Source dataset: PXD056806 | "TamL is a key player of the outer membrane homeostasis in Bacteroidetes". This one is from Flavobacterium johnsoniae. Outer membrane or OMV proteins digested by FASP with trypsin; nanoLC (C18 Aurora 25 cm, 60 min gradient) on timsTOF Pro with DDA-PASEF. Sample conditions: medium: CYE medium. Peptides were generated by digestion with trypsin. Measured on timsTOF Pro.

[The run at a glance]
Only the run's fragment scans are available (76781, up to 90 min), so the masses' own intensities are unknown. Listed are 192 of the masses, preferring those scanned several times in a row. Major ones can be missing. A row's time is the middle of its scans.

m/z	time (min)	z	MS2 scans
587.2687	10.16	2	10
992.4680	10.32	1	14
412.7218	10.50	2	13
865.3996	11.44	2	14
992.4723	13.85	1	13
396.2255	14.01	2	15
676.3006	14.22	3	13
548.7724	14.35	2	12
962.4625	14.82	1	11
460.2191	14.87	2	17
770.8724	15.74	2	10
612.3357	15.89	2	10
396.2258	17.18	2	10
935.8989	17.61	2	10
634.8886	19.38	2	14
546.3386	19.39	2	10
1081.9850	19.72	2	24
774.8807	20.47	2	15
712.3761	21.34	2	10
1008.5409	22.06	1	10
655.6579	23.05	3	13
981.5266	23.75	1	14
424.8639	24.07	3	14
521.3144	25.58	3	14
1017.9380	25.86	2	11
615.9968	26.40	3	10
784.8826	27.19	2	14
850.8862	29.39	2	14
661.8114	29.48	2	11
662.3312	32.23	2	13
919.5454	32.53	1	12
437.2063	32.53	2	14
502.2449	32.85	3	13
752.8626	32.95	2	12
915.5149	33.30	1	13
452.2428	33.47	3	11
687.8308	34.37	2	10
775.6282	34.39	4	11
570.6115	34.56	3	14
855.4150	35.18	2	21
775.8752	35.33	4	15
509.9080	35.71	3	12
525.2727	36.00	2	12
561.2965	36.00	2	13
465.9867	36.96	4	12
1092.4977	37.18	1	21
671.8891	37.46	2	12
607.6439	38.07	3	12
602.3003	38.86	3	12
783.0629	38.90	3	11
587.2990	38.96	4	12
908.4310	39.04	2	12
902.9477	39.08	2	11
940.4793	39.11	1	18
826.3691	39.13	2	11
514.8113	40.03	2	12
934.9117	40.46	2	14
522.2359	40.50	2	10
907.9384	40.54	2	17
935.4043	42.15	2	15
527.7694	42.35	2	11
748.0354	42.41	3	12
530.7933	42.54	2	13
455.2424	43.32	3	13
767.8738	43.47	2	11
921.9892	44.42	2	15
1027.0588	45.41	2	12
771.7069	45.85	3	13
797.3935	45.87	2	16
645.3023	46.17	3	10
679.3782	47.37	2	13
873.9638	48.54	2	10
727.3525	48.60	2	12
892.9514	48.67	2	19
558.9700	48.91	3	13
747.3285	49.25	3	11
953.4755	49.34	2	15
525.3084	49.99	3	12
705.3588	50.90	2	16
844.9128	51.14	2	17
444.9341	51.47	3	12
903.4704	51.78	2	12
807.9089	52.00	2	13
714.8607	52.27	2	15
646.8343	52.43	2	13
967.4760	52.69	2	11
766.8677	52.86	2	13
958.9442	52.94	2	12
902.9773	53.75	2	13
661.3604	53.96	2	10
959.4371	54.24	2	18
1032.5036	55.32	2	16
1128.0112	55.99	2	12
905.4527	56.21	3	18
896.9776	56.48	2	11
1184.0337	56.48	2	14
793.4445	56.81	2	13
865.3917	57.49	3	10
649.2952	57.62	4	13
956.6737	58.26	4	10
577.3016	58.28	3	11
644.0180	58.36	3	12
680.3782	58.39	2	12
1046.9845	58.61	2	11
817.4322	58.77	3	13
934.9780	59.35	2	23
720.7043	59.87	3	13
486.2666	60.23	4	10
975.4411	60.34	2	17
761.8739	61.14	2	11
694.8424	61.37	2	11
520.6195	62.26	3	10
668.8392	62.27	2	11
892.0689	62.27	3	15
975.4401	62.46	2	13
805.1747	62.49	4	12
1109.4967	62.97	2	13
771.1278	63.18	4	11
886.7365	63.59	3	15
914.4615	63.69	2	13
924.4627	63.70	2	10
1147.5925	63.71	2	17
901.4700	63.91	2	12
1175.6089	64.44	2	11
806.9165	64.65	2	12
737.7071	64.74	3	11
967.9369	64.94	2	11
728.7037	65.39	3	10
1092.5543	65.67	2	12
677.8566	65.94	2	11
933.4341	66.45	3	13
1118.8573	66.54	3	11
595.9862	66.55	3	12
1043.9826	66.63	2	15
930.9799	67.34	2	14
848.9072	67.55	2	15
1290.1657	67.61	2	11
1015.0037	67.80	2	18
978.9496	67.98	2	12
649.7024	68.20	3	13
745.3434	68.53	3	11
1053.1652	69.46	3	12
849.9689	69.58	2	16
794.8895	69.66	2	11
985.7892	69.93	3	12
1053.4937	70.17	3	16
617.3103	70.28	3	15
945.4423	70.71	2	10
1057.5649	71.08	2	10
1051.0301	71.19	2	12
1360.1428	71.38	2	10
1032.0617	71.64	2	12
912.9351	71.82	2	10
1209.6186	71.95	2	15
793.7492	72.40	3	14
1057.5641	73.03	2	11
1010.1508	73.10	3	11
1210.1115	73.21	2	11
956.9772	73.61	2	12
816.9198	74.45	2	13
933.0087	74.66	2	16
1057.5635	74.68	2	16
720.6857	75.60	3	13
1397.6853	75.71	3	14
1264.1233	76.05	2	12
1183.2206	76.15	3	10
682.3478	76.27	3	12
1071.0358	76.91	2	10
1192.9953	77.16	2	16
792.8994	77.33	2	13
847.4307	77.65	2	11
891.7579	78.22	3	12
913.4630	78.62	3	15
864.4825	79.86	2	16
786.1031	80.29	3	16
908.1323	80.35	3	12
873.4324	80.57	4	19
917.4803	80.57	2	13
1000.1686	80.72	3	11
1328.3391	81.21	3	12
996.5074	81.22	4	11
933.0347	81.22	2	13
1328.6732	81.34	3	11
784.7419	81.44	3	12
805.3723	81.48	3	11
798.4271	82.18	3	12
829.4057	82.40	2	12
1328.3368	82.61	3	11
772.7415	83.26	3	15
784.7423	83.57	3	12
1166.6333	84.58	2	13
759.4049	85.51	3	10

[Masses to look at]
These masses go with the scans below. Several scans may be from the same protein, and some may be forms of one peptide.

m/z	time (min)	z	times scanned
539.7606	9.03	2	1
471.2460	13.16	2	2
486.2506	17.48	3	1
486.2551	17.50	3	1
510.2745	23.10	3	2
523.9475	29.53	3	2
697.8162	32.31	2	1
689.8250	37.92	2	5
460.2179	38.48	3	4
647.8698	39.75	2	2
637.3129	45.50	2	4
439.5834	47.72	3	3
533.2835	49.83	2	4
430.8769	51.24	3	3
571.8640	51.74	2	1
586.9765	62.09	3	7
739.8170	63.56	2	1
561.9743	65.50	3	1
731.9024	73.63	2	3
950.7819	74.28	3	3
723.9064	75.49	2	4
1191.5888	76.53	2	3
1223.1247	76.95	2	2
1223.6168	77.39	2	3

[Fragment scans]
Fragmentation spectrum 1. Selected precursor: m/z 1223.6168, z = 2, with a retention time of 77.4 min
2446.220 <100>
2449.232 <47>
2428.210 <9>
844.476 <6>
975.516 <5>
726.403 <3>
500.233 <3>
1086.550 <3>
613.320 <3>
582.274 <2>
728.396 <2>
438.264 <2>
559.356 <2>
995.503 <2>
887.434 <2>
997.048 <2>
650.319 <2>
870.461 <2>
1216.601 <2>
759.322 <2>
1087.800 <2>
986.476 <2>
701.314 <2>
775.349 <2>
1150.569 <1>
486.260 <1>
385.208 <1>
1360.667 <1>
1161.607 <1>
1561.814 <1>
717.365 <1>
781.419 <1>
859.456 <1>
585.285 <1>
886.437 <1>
Possible identities:
  LIDN[+0.9840]GVLC[+57.0215]VTEAANMPSTLDAIK | fairly high, 85%
Source protein: Glutamate dehydrogenase (SAMN05444388_109106, A0A1M5S3S6)
Fragment ions: p 2446.220; y8 844.476; y9 975.516; b7 726.403; b10 1086.550; b6 613.320; y19++ 995.503; y13 1360.667; b8 886.437

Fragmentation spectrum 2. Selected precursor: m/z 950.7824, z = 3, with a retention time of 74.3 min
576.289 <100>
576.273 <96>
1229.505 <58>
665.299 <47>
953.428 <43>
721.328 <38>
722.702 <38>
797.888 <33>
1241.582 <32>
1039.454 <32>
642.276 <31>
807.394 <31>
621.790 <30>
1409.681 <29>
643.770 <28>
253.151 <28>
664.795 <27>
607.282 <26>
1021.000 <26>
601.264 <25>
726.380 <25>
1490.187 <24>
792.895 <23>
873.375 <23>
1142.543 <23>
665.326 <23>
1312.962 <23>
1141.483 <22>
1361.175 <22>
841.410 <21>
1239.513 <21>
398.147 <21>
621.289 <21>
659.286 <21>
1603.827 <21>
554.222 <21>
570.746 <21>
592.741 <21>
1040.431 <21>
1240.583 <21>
Possible identities:
  HDYEIVDGEGNVIGIVTSGTMSPSMNK | low, 60%
Source protein: Aminomethyltransferase (gcvT, A0A1M7BDJ6), if the peptide is right
Fragment ions: y5 576.273; b11 1229.505; b13++ 721.328; b15-NH3++ 797.888; y10 1039.454; y14 1409.681; b12++ 664.795; b3-H2O 398.147; y16-H2O 1603.827; y11++ 570.746; b9-H2O 1040.431

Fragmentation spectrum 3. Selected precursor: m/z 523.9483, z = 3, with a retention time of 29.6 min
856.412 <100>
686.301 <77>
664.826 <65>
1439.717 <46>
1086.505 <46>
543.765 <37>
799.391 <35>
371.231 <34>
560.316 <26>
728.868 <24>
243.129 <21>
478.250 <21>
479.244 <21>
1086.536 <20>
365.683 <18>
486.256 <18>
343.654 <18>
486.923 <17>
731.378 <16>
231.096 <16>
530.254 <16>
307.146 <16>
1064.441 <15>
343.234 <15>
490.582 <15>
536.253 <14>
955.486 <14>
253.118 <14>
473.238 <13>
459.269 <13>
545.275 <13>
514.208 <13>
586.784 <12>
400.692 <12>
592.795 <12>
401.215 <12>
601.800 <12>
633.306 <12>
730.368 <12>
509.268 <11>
Possible identities:
  LKEIMVGIHNQC[+57.0215]K | high, 99%
Source protein: Glutamate dehydrogenase (SAMN05444388_109106, A0A1M5S3S6)
Fragment ions: y7 856.412; y5 686.301; y11++ 664.826; y12-NH3 1439.717; y9 1086.505; y9++ 543.765; y6 799.391; b3 371.231; y12++ 728.868; y8++ 478.250; y12+++ 486.256; y5++ 343.654; y2 307.146; a3 343.234; y8 955.486

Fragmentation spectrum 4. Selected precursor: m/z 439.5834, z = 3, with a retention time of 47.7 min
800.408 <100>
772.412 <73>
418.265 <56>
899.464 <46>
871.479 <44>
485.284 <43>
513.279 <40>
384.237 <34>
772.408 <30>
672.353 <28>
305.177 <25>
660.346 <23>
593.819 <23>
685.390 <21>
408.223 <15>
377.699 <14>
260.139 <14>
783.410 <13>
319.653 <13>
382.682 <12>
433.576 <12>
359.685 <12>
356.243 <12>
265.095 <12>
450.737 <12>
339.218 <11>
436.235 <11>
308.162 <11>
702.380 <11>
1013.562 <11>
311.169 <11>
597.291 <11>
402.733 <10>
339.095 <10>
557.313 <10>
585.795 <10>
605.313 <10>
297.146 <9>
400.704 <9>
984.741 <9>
Possible identities:
  IRNEFT[-18.0106]GVLTGK | fairly high, 90%
Source protein: Glutamate dehydrogenase (SAMN05444388_109106, A0A1M5S3S6)
Fragment ions: b7 800.408; y4 418.265; b8 899.464; a8 871.479; a4 485.284; b4 513.279; b3 384.237; a7 772.408; y3 305.177; b5 660.346; y11-NH3++ 593.819; p-H2O+++ 433.576; a3 356.243; y8++ 402.733; b10++ 557.313; b7++ 400.704

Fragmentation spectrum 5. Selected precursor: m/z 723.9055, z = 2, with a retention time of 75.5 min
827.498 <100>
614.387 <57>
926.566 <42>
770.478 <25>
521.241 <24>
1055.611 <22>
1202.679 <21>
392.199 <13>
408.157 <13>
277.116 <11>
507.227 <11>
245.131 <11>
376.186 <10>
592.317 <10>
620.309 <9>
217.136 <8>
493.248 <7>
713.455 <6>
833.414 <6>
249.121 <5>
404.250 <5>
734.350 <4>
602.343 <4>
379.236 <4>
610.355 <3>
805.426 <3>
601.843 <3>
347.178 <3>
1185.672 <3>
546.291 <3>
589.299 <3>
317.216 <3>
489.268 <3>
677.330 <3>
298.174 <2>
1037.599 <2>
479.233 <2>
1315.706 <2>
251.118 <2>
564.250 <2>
Possible identities:
  IMFEVGGVPLSVAK | high, 99%
Source protein: Large ribosomal subunit protein uL16 (rplP, A5FMZ3)
Fragment ions: y9 827.498; y6 614.387; y10 926.566; y8 770.478; b4 521.241; y11 1055.611; y12 1202.679; b3 392.199; internal MFE 408.157; internal FE 277.116; internal MFEV 507.227; b2 245.131; internal FEV 376.186; a5 592.317; b5 620.309; a2 217.136; a4 493.248; y7 713.455; b8 833.414; internal FE-CO 249.121; y4 404.250; b7 734.350; y12++ isotope 602.343; a8 805.426; y12++ 601.843; y3 317.216; b6 677.330; internal PLS 298.174; y11-H2O 1037.599; y13-H2O 1315.706

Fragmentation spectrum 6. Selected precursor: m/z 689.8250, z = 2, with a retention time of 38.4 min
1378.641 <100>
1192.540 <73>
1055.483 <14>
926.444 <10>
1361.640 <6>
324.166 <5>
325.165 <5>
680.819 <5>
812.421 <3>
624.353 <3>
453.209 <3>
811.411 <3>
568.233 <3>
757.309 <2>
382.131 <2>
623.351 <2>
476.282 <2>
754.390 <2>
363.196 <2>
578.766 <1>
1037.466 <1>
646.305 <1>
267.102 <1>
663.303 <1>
Possible identities:
  SVHEDGMFLTSR | high, 99%
Source protein: Large ribosomal subunit protein uL16 (rplP, A5FMZ3)
Fragment ions: p 1378.641; y10 1192.540; y9 1055.483; y8 926.444; b3 324.166; p-H2O++ 680.819; b4 453.209; y7 811.411; b5 568.233; y5 623.351; y4 476.282; y6 754.390; y3 363.196; y9-H2O 1037.466; y11++ 646.305

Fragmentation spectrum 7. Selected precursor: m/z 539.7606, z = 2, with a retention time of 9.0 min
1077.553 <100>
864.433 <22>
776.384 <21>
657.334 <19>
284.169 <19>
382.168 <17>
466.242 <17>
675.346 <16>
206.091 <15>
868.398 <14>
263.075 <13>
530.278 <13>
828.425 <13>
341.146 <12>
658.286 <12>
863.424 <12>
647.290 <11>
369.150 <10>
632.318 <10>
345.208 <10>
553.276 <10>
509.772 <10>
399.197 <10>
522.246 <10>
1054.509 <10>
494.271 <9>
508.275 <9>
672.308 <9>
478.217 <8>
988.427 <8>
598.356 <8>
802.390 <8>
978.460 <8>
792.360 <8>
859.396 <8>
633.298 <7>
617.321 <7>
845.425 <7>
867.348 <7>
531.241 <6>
Possible identities:
  TNSTYLDHK | high, 99%
Source protein: Tetracycline regulation of excision, RteC (Fjoh_4473, A5FBE3)
Fragment ions: y6 776.384; y5-H2O 657.334; y2 284.169; y3-NH3 382.168; y5 675.346; y7 863.424; y3 399.197; y4-H2O 494.271; y7-H2O 845.425; p-NH3++ 531.241

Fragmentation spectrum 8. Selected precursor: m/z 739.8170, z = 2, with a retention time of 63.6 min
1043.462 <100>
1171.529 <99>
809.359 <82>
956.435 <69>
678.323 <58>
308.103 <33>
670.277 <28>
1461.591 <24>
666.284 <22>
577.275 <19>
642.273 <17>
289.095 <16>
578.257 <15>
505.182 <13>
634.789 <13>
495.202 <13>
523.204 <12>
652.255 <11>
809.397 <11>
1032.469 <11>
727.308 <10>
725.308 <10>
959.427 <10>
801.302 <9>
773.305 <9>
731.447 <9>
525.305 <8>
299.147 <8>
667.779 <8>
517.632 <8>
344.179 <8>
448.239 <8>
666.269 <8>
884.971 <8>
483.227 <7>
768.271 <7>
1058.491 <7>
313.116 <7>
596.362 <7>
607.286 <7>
Possible identities:
  FC[+57.0215]QSFMTELC[+57.0215]R | high, 99%
Source protein: Glutamate dehydrogenase (SAMN05444388_109106, A0A1M5S3S6)
Fragment ions: y8 1043.462; y9 1171.529; y6 809.359; y7 956.435; y5 678.323; b2 308.103; b5 670.277; y10++ 666.284; y4 577.275; a5 642.273; internal C[+57.0215]Q 289.095; b4-H2O 505.182; a4 495.202; b4 523.204; b5-H2O 652.255; b6 801.302; internal TEL 344.179; y3 448.239

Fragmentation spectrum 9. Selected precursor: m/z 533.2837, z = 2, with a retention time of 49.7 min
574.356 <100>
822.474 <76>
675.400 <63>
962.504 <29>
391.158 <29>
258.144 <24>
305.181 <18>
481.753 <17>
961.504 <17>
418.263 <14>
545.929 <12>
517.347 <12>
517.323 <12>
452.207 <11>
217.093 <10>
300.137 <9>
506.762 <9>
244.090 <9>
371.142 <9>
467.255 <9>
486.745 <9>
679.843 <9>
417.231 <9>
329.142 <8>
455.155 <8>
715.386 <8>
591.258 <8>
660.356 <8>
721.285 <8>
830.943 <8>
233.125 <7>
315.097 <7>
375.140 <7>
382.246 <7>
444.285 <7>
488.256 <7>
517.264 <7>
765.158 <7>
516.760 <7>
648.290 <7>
Relative to scan 4, the neutral mass is about 251.18 Da lighter. The peaks in common include that scan's y3 and y4. Shifted by that mass: scan 4's b8 to 648.290 (b6 here).
Possible identities:
  NEFTGVLTGK | high, 99%
Source protein: Glutamate dehydrogenase (SAMN05444388_109106, A0A1M5S3S6)
Fragment ions: y6 574.356; y8 822.474; y7 675.400; b3 391.158; internal TGV 258.144; y3 305.181; y4 418.263; y5 517.323; b2 244.090; y9-H2O++ 467.255; b6 648.290

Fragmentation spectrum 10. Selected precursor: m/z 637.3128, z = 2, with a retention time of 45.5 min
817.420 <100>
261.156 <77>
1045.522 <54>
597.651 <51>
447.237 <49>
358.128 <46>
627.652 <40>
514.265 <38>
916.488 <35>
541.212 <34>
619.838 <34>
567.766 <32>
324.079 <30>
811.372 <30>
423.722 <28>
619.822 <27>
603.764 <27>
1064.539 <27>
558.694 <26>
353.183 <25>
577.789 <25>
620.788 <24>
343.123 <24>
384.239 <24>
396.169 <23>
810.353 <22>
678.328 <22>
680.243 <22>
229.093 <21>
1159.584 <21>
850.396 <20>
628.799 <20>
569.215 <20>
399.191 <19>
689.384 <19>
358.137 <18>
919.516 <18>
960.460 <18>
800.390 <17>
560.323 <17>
Possible identities:
  NNEVEQIWNK | high, 99%
Source protein: Aminomethyltransferase (gcvT, A0A1M7BDJ6)
Fragment ions: y6 817.420; y2 261.156; y8 1045.522; y3 447.237; y8-H2O++ 514.265; y7 916.488; b7-NH3 810.353; b2 229.093; y9 1159.584; p-NH3++ 628.799; b5-NH3 569.215; b3 358.137; y6-NH3 800.390; y4 560.323

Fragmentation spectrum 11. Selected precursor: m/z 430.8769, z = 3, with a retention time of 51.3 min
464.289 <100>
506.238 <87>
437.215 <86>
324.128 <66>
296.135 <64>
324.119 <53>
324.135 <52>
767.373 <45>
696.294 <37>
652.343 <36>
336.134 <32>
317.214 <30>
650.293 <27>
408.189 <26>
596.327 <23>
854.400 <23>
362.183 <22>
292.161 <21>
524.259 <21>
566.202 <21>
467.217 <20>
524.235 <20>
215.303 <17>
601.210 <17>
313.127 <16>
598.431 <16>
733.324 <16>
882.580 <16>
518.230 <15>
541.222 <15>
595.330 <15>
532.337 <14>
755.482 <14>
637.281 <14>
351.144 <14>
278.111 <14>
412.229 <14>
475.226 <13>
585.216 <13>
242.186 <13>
Possible identities:
  GHELSN[+0.9840]GMFGIK | high, 99%
Source protein: Large ribosomal subunit protein uL16 (rplP, A5FMZ3)
Fragment ions: y4 464.289; b5-H2O 506.238; b4 437.215; b3 324.128; a3 296.135; y7 767.373; b7 696.294; y6 652.343; internal GMF 336.134; y3 317.214; y8 854.400; y5 595.330; y2-H2O 242.186

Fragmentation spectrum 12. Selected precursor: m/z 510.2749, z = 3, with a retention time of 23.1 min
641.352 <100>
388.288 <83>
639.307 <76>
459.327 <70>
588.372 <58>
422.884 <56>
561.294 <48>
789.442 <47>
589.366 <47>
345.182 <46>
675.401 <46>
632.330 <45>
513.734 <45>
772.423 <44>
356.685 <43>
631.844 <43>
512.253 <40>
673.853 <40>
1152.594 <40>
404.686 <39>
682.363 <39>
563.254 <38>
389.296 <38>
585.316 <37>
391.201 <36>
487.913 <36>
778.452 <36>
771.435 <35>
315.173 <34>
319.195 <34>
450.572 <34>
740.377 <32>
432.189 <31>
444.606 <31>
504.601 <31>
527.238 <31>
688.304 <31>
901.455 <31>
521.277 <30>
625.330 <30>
Possible identities:
  FTKDFTNSEALKK | high, 99%
Source protein: Aminomethyltransferase (gcvT, A0A1M7BDJ6)
Fragment ions: y3 388.288; b5 639.307; y4 459.327; y5 588.372; y7 789.442; y6 675.401; y11-NH3++ 632.330; y7-NH3 772.423; y11-H2O++ 631.844; y10 1152.594; y12-H2O++ 682.363; y7-H2O 771.435; p-NH3+++ 504.601; b9-NH3++ 527.238

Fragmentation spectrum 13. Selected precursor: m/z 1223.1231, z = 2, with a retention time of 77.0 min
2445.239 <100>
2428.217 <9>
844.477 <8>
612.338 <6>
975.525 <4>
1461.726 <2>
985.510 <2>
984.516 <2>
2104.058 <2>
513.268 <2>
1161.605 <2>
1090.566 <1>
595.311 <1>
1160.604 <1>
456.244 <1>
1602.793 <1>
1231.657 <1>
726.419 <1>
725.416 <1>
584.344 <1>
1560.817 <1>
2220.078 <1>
Relative to scan 1, the neutral mass is about 0.99 Da lighter. The peaks in common include that scan's y8 and y9. Shifted by that mass: scan 1's b6 to 612.338, b7 to 725.416.
Possible identities:
  LIDNGVLC[+57.0215]VTEAANMPSTLDAIK | high, 99%
Source protein: Glutamate dehydrogenase (SAMN05444388_109106, A0A1M5S3S6)
Fragment ions: p 2445.239; y8 844.477; b6 612.338; y9 975.525; y14 1461.726; b9 isotope 985.510; b9 984.516; y20 2104.058; b5 513.268; y11 isotope 1161.605; b6-NH3 595.311; y11 1160.604; b4 456.244; y12 1231.657; b7 725.416; a6 584.344; y15 1560.817

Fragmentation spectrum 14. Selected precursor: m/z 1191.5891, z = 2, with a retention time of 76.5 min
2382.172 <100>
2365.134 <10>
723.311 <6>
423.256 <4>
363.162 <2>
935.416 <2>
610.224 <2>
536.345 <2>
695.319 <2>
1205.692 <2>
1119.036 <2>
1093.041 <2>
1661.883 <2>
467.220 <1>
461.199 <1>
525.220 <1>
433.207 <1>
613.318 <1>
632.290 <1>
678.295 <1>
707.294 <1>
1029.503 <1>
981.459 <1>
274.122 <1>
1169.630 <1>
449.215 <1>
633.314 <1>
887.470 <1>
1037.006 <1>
Possible identities:
  AQYSC[+57.0215]LPNNEGGIVDDLIIYK | fairly high, 90%
Source protein: Aminomethyltransferase (gcvT, A0A1M7BDJ6)
Fragment ions: b6 723.311; y3 423.256; b3 363.162; b5 610.224; y4 536.345; a6 695.319; y11 1205.692

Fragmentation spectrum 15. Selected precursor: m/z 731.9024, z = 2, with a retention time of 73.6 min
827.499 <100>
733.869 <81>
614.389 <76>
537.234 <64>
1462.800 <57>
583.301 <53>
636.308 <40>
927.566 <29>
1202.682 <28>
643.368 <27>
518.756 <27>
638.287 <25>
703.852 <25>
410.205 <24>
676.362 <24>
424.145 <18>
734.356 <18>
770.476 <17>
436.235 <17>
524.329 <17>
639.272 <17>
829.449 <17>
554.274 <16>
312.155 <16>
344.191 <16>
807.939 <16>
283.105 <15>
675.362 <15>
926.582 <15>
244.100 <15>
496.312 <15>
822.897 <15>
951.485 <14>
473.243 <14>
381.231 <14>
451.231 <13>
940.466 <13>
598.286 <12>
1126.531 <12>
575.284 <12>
Compared with scan 5, the neutral mass is about 15.99 Da heavier. Recurring here: that scan's y6, y8, y9 and y12. Moved by the same mass: that scan's b4 to 537.234, b5 to 636.308.
Possible identities:
  IM[+15.9949]FEVGGVPLSVAK | fairly high, 90%
Source protein: Large ribosomal subunit protein uL16 (rplP, A5FMZ3)
Fragment ions: y9 827.499; y6 614.389; b4 537.234; p 1462.800; b5 636.308; y12 1202.682; y8 770.476; y13++ 675.362; b4-CH4SO 473.243

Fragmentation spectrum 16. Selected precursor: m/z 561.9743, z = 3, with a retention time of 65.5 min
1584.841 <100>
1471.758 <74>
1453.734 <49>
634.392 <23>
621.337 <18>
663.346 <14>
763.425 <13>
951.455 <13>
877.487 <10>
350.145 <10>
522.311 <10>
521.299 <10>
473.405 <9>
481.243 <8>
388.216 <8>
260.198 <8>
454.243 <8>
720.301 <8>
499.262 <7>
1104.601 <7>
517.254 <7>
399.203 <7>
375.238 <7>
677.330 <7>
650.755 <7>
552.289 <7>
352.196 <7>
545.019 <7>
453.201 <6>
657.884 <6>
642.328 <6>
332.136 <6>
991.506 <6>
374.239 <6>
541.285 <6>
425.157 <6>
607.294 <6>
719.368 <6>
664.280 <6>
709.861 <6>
Possible identities:
  VIETHLNNELFNLK | high, 99%
Source protein: Tetracycline regulation of excision, RteC (Fjoh_4473, A5FBE3)
Fragment ions: y13 1584.841; y12 1471.758; y12-H2O 1453.734; y5 634.392; y10++ 621.337; y11-NH3++ 663.346; y6 763.425; y7 877.487; y4 521.299; internal IETH 481.243; y2 260.198; y9 1104.601; b9-NH3++ 517.254; internal THL 352.196; y8 991.506; y3 374.239

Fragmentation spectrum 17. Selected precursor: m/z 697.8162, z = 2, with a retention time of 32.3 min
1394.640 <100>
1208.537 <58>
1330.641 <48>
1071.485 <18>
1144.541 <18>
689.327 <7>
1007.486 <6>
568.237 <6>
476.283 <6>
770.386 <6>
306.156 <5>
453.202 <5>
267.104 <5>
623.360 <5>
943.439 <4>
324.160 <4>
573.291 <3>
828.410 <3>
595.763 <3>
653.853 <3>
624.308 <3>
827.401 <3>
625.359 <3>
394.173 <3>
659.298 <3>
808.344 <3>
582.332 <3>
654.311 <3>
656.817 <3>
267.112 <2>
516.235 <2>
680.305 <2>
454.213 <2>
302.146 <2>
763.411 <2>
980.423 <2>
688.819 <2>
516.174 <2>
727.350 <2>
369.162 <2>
Against scan 6, this peptide measures about 15.98 Da heavier. Shared peaks include scan 6's b3, b4, b5, y4 and y5. Shifted by that mass, divided by the ion's charge: scan 6's y6 to 770.386, y7 to 827.401, y9 to 1071.485, y10 to 1208.537, y11++ to 654.311.
Possible identities:
  SVHEDGM[+15.9949]FLTSR | fairly high, 90%
Source protein: Large ribosomal subunit protein uL16 (rplP, A5FMZ3)
Fragment ions: p 1394.640; y10 1208.537; y9 1071.485; y10-CH4SO 1144.541; y9-CH4SO 1007.486; b5 568.237; y4 476.283; y6 770.386; b3-H2O 306.156; b4 453.202; y5 623.360; b3 324.160; y10-H2O++ 595.763; y7 827.401; y11++ 654.311; y7-CH4SO 763.411; p-H2O++ 688.819

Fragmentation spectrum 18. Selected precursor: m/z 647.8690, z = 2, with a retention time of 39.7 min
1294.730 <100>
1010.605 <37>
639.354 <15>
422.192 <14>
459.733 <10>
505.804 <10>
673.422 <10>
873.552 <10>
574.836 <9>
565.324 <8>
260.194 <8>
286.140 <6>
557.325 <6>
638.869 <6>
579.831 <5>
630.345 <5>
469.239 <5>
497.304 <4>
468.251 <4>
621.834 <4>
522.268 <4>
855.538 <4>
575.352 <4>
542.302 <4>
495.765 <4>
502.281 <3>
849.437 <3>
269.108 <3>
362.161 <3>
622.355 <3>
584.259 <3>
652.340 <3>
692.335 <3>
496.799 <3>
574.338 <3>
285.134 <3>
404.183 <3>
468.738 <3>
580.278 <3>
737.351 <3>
Possible identities:
  FHHTVNLSVLK | high, 99%
Source protein: Glutamate dehydrogenase (SAMN05444388_109106, A0A1M5S3S6)
Fragment ions: p 1294.730; y9 1010.605; p-NH3++ 639.354; b3 422.192; b8-H2O++ 459.733; y9++ 505.804; y6 673.422; y8 873.552; y10-H2O++ 565.324; y2 260.194; p-H2O++ 638.869; y8-H2O 855.538; b7 849.437; y9-H2O++ 496.799; y10++ 574.338; b2 285.134; b3-H2O 404.183; b8++ 468.738

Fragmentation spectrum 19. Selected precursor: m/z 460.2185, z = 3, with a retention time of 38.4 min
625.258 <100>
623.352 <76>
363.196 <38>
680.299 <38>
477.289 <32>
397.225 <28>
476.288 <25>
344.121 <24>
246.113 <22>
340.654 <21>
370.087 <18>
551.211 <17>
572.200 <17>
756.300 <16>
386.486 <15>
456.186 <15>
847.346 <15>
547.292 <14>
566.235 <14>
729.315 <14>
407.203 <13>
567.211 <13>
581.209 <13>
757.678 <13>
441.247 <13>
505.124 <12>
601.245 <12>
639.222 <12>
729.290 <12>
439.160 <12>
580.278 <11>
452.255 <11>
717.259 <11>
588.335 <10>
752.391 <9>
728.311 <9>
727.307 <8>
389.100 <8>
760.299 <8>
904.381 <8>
Same neutral mass as scan 6, in a different charge state and at about the same time. Recurring here: scan 6's y3, y4 and y5.
Possible identities:
  SVHEDGMFLTSR | fairly high, 90%
Source protein: Large ribosomal subunit protein uL16 (rplP, A5FMZ3)
Fragment ions: b6 625.258; y5 623.352; y3 363.196; y4 476.288; b7 756.300; internal HEDG 439.160

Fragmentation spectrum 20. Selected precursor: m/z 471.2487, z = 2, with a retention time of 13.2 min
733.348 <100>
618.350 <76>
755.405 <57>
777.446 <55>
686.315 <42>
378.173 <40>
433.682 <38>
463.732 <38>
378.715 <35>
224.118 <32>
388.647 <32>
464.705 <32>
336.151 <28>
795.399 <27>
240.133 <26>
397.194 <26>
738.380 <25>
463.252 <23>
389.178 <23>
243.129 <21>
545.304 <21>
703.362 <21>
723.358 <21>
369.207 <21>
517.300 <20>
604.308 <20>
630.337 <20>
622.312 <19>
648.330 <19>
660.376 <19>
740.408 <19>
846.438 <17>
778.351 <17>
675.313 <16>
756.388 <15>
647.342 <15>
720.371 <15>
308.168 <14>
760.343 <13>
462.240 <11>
Possible identities: no confident match

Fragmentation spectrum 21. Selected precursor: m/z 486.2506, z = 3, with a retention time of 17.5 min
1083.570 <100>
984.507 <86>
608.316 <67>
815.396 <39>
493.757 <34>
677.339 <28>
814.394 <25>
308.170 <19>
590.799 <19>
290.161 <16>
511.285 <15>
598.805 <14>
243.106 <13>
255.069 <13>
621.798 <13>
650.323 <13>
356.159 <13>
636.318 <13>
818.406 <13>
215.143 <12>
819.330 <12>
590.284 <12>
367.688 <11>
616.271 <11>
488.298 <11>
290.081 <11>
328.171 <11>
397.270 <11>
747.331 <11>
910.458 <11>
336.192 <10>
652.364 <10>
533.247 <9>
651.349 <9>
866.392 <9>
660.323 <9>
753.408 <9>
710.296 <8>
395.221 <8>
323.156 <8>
Possible identities:
  EIMVGIHNQC[+57.0215]KK | fairly high, 90%
Source protein: Glutamate dehydrogenase (SAMN05444388_109106, A0A1M5S3S6)
Fragment ions: y9 1083.570; y8 984.507; y5 677.339; y6 814.394; internal GIH 308.170; b3-H2O 356.159; a2 215.143; y7-NH3 910.458; y5-NH3 660.323

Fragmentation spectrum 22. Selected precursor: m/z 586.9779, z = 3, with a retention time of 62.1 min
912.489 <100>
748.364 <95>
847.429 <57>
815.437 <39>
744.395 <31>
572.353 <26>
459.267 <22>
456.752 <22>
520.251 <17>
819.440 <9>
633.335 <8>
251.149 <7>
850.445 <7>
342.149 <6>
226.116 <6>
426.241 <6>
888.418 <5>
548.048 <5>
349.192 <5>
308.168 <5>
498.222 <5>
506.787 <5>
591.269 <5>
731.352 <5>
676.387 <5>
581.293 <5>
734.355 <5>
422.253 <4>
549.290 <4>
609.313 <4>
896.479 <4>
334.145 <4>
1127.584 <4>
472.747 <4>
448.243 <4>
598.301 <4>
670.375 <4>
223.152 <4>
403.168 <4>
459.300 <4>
Possible identities:
  HIGPDLDVPAGDIGVGAR | high, 99%
Source protein: Glutamate dehydrogenase (SAMN05444388_109106, A0A1M5S3S6)
Fragment ions: y10 912.489; b7 748.364; b8 847.429; y9 815.437; y8 744.395; y6 572.353; y5 459.267; y10++ 456.752; b5 520.251; a8 819.440; b6 633.335; b2 251.149; internal PAG 226.116; b3 308.168; p-NH3+++ 581.293; b9++ 472.747; y10-NH3++ 448.243; a2 223.152

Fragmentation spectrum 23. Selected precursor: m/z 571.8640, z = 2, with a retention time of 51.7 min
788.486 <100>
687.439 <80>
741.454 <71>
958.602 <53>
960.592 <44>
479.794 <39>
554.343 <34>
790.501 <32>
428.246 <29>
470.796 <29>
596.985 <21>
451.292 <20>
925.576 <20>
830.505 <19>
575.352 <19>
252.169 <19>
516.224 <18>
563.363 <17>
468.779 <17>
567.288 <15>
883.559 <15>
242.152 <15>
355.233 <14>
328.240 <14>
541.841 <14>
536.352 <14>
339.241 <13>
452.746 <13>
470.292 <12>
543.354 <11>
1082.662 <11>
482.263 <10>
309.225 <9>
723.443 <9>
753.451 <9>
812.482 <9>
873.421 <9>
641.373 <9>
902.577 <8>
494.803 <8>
Possible identities:
  AIGLTIDKIAK | high, 99%
Source protein: Tetracycline regulation of excision, RteC (Fjoh_4473, A5FBE3)
Fragment ions: y7 788.486; y6 687.439; y9 958.602; y9++ 479.794; y9-H2O++ 470.796; y8++ 451.292; b9 925.576; y8-H2O 883.559; b3 242.152; b4 355.233; y10++ 536.352; b8 812.482

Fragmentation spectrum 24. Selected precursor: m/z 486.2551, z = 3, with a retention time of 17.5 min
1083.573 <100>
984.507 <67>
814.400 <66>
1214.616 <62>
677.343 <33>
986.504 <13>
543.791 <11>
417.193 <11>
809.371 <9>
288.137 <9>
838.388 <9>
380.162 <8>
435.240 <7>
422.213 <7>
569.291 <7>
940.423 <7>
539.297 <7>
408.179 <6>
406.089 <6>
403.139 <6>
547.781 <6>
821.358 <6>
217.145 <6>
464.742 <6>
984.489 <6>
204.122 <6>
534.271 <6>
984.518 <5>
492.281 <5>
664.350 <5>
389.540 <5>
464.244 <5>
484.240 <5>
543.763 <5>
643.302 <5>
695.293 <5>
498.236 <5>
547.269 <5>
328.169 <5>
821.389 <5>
Same precursor as scan 21 and at about the same time. Recurring here: scan 21's y5, y6, y8 and y9.
Possible identities:
  EIMVGIHNQC[+57.0215]KK | high, 99%
Source protein: Glutamate dehydrogenase (SAMN05444388_109106, A0A1M5S3S6)
Fragment ions: y9 1083.573; y8 984.507; y6 814.400; y10 1214.616; y5 677.343; internal QC[+57.0215]K 417.193; internal MVG 288.137; y3 435.240; internal GIHN 422.213; internal NQC[+57.0215] 403.139; y7++ isotope 464.742; y11++ 664.350; y7++ 464.244; y8-NH3++ 484.240

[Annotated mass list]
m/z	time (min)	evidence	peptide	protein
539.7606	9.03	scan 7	TNSTYLDHK	Tetracycline regulation of excision, RteC (A5FBE3)
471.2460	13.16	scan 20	unknown	-
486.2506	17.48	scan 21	EIMVGIHNQC[+57.0215]KK	Glutamate dehydrogenase (A0A1M5S3S6)
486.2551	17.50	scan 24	EIMVGIHNQC[+57.0215]KK	Glutamate dehydrogenase (A0A1M5S3S6)
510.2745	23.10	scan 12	FTKDFTNSEALKK	gcvT
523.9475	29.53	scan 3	LKEIMVGIHNQC[+57.0215]K	Glutamate dehydrogenase (A0A1M5S3S6)
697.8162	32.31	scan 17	SVHEDGM[+15.9949]FLTSR	rplP
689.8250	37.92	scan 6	SVHEDGMFLTSR	rplP
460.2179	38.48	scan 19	SVHEDGMFLTSR	rplP
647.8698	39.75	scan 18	FHHTVNLSVLK	Glutamate dehydrogenase (A0A1M5S3S6)
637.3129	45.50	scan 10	NNEVEQIWNK	gcvT
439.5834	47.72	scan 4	IRNEFT[-18.0106]GVLTGK	Glutamate dehydrogenase (A0A1M5S3S6)
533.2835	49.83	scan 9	NEFTGVLTGK	Glutamate dehydrogenase (A0A1M5S3S6)
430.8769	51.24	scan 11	GHELSN[+0.9840]GMFGIK	rplP
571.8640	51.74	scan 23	AIGLTIDKIAK	Tetracycline regulation of excision, RteC (A5FBE3)
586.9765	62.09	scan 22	HIGPDLDVPAGDIGVGAR	Glutamate dehydrogenase (A0A1M5S3S6)
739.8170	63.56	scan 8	FC[+57.0215]QSFMTELC[+57.0215]R	Glutamate dehydrogenase (A0A1M5S3S6)
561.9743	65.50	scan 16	VIETHLNNELFNLK	Tetracycline regulation of excision, RteC (A5FBE3)
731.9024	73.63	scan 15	IM[+15.9949]FEVGGVPLSVAK	rplP
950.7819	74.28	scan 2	HDYEIVDGEGNVIGIVTSGTMSPSMNK (uncertain)	gcvT, if the peptide is right
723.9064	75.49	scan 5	IMFEVGGVPLSVAK	rplP
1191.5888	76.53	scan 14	AQYSC[+57.0215]LPNNEGGIVDDLIIYK	gcvT
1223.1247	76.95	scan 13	LIDNGVLC[+57.0215]VTEAANMPSTLDAIK	Glutamate dehydrogenase (A0A1M5S3S6)
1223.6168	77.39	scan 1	LIDN[+0.9840]GVLC[+57.0215]VTEAANMPSTLDAIK	Glutamate dehydrogenase (A0A1M5S3S6)

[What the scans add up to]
- Scans 1, 3, 4, 8, 9, 13, 18, 21, 22 and 24: 8 peptides of Glutamate dehydrogenase (SAMN05444388_109106, A0A1M5S3S6). These scans cover residues 95-105, 144-172, 184-195, 334-356 and 401-414 of its 447 residues.
- Scans 5, 6, 11, 15, 17 and 19: 3 peptides of Large ribosomal subunit protein uL16 (rplP, A5FMZ3). These scans cover residues 24-47 and 104-117 of its 141 residues.
- Scans 7, 16 and 23: 3 peptides of Tetracycline regulation of excision, RteC (Fjoh_4473, A5FBE3). These scans cover residues 33-43, 94-107 and 122-130 of its 280 residues.
- Scans 10, 12 and 14: 3 peptides of Aminomethyltransferase (gcvT, A0A1M7BDJ6). These scans cover residues 81-101, 200-209 and 260-272 of its 360 residues. Scan 2 may belong here too.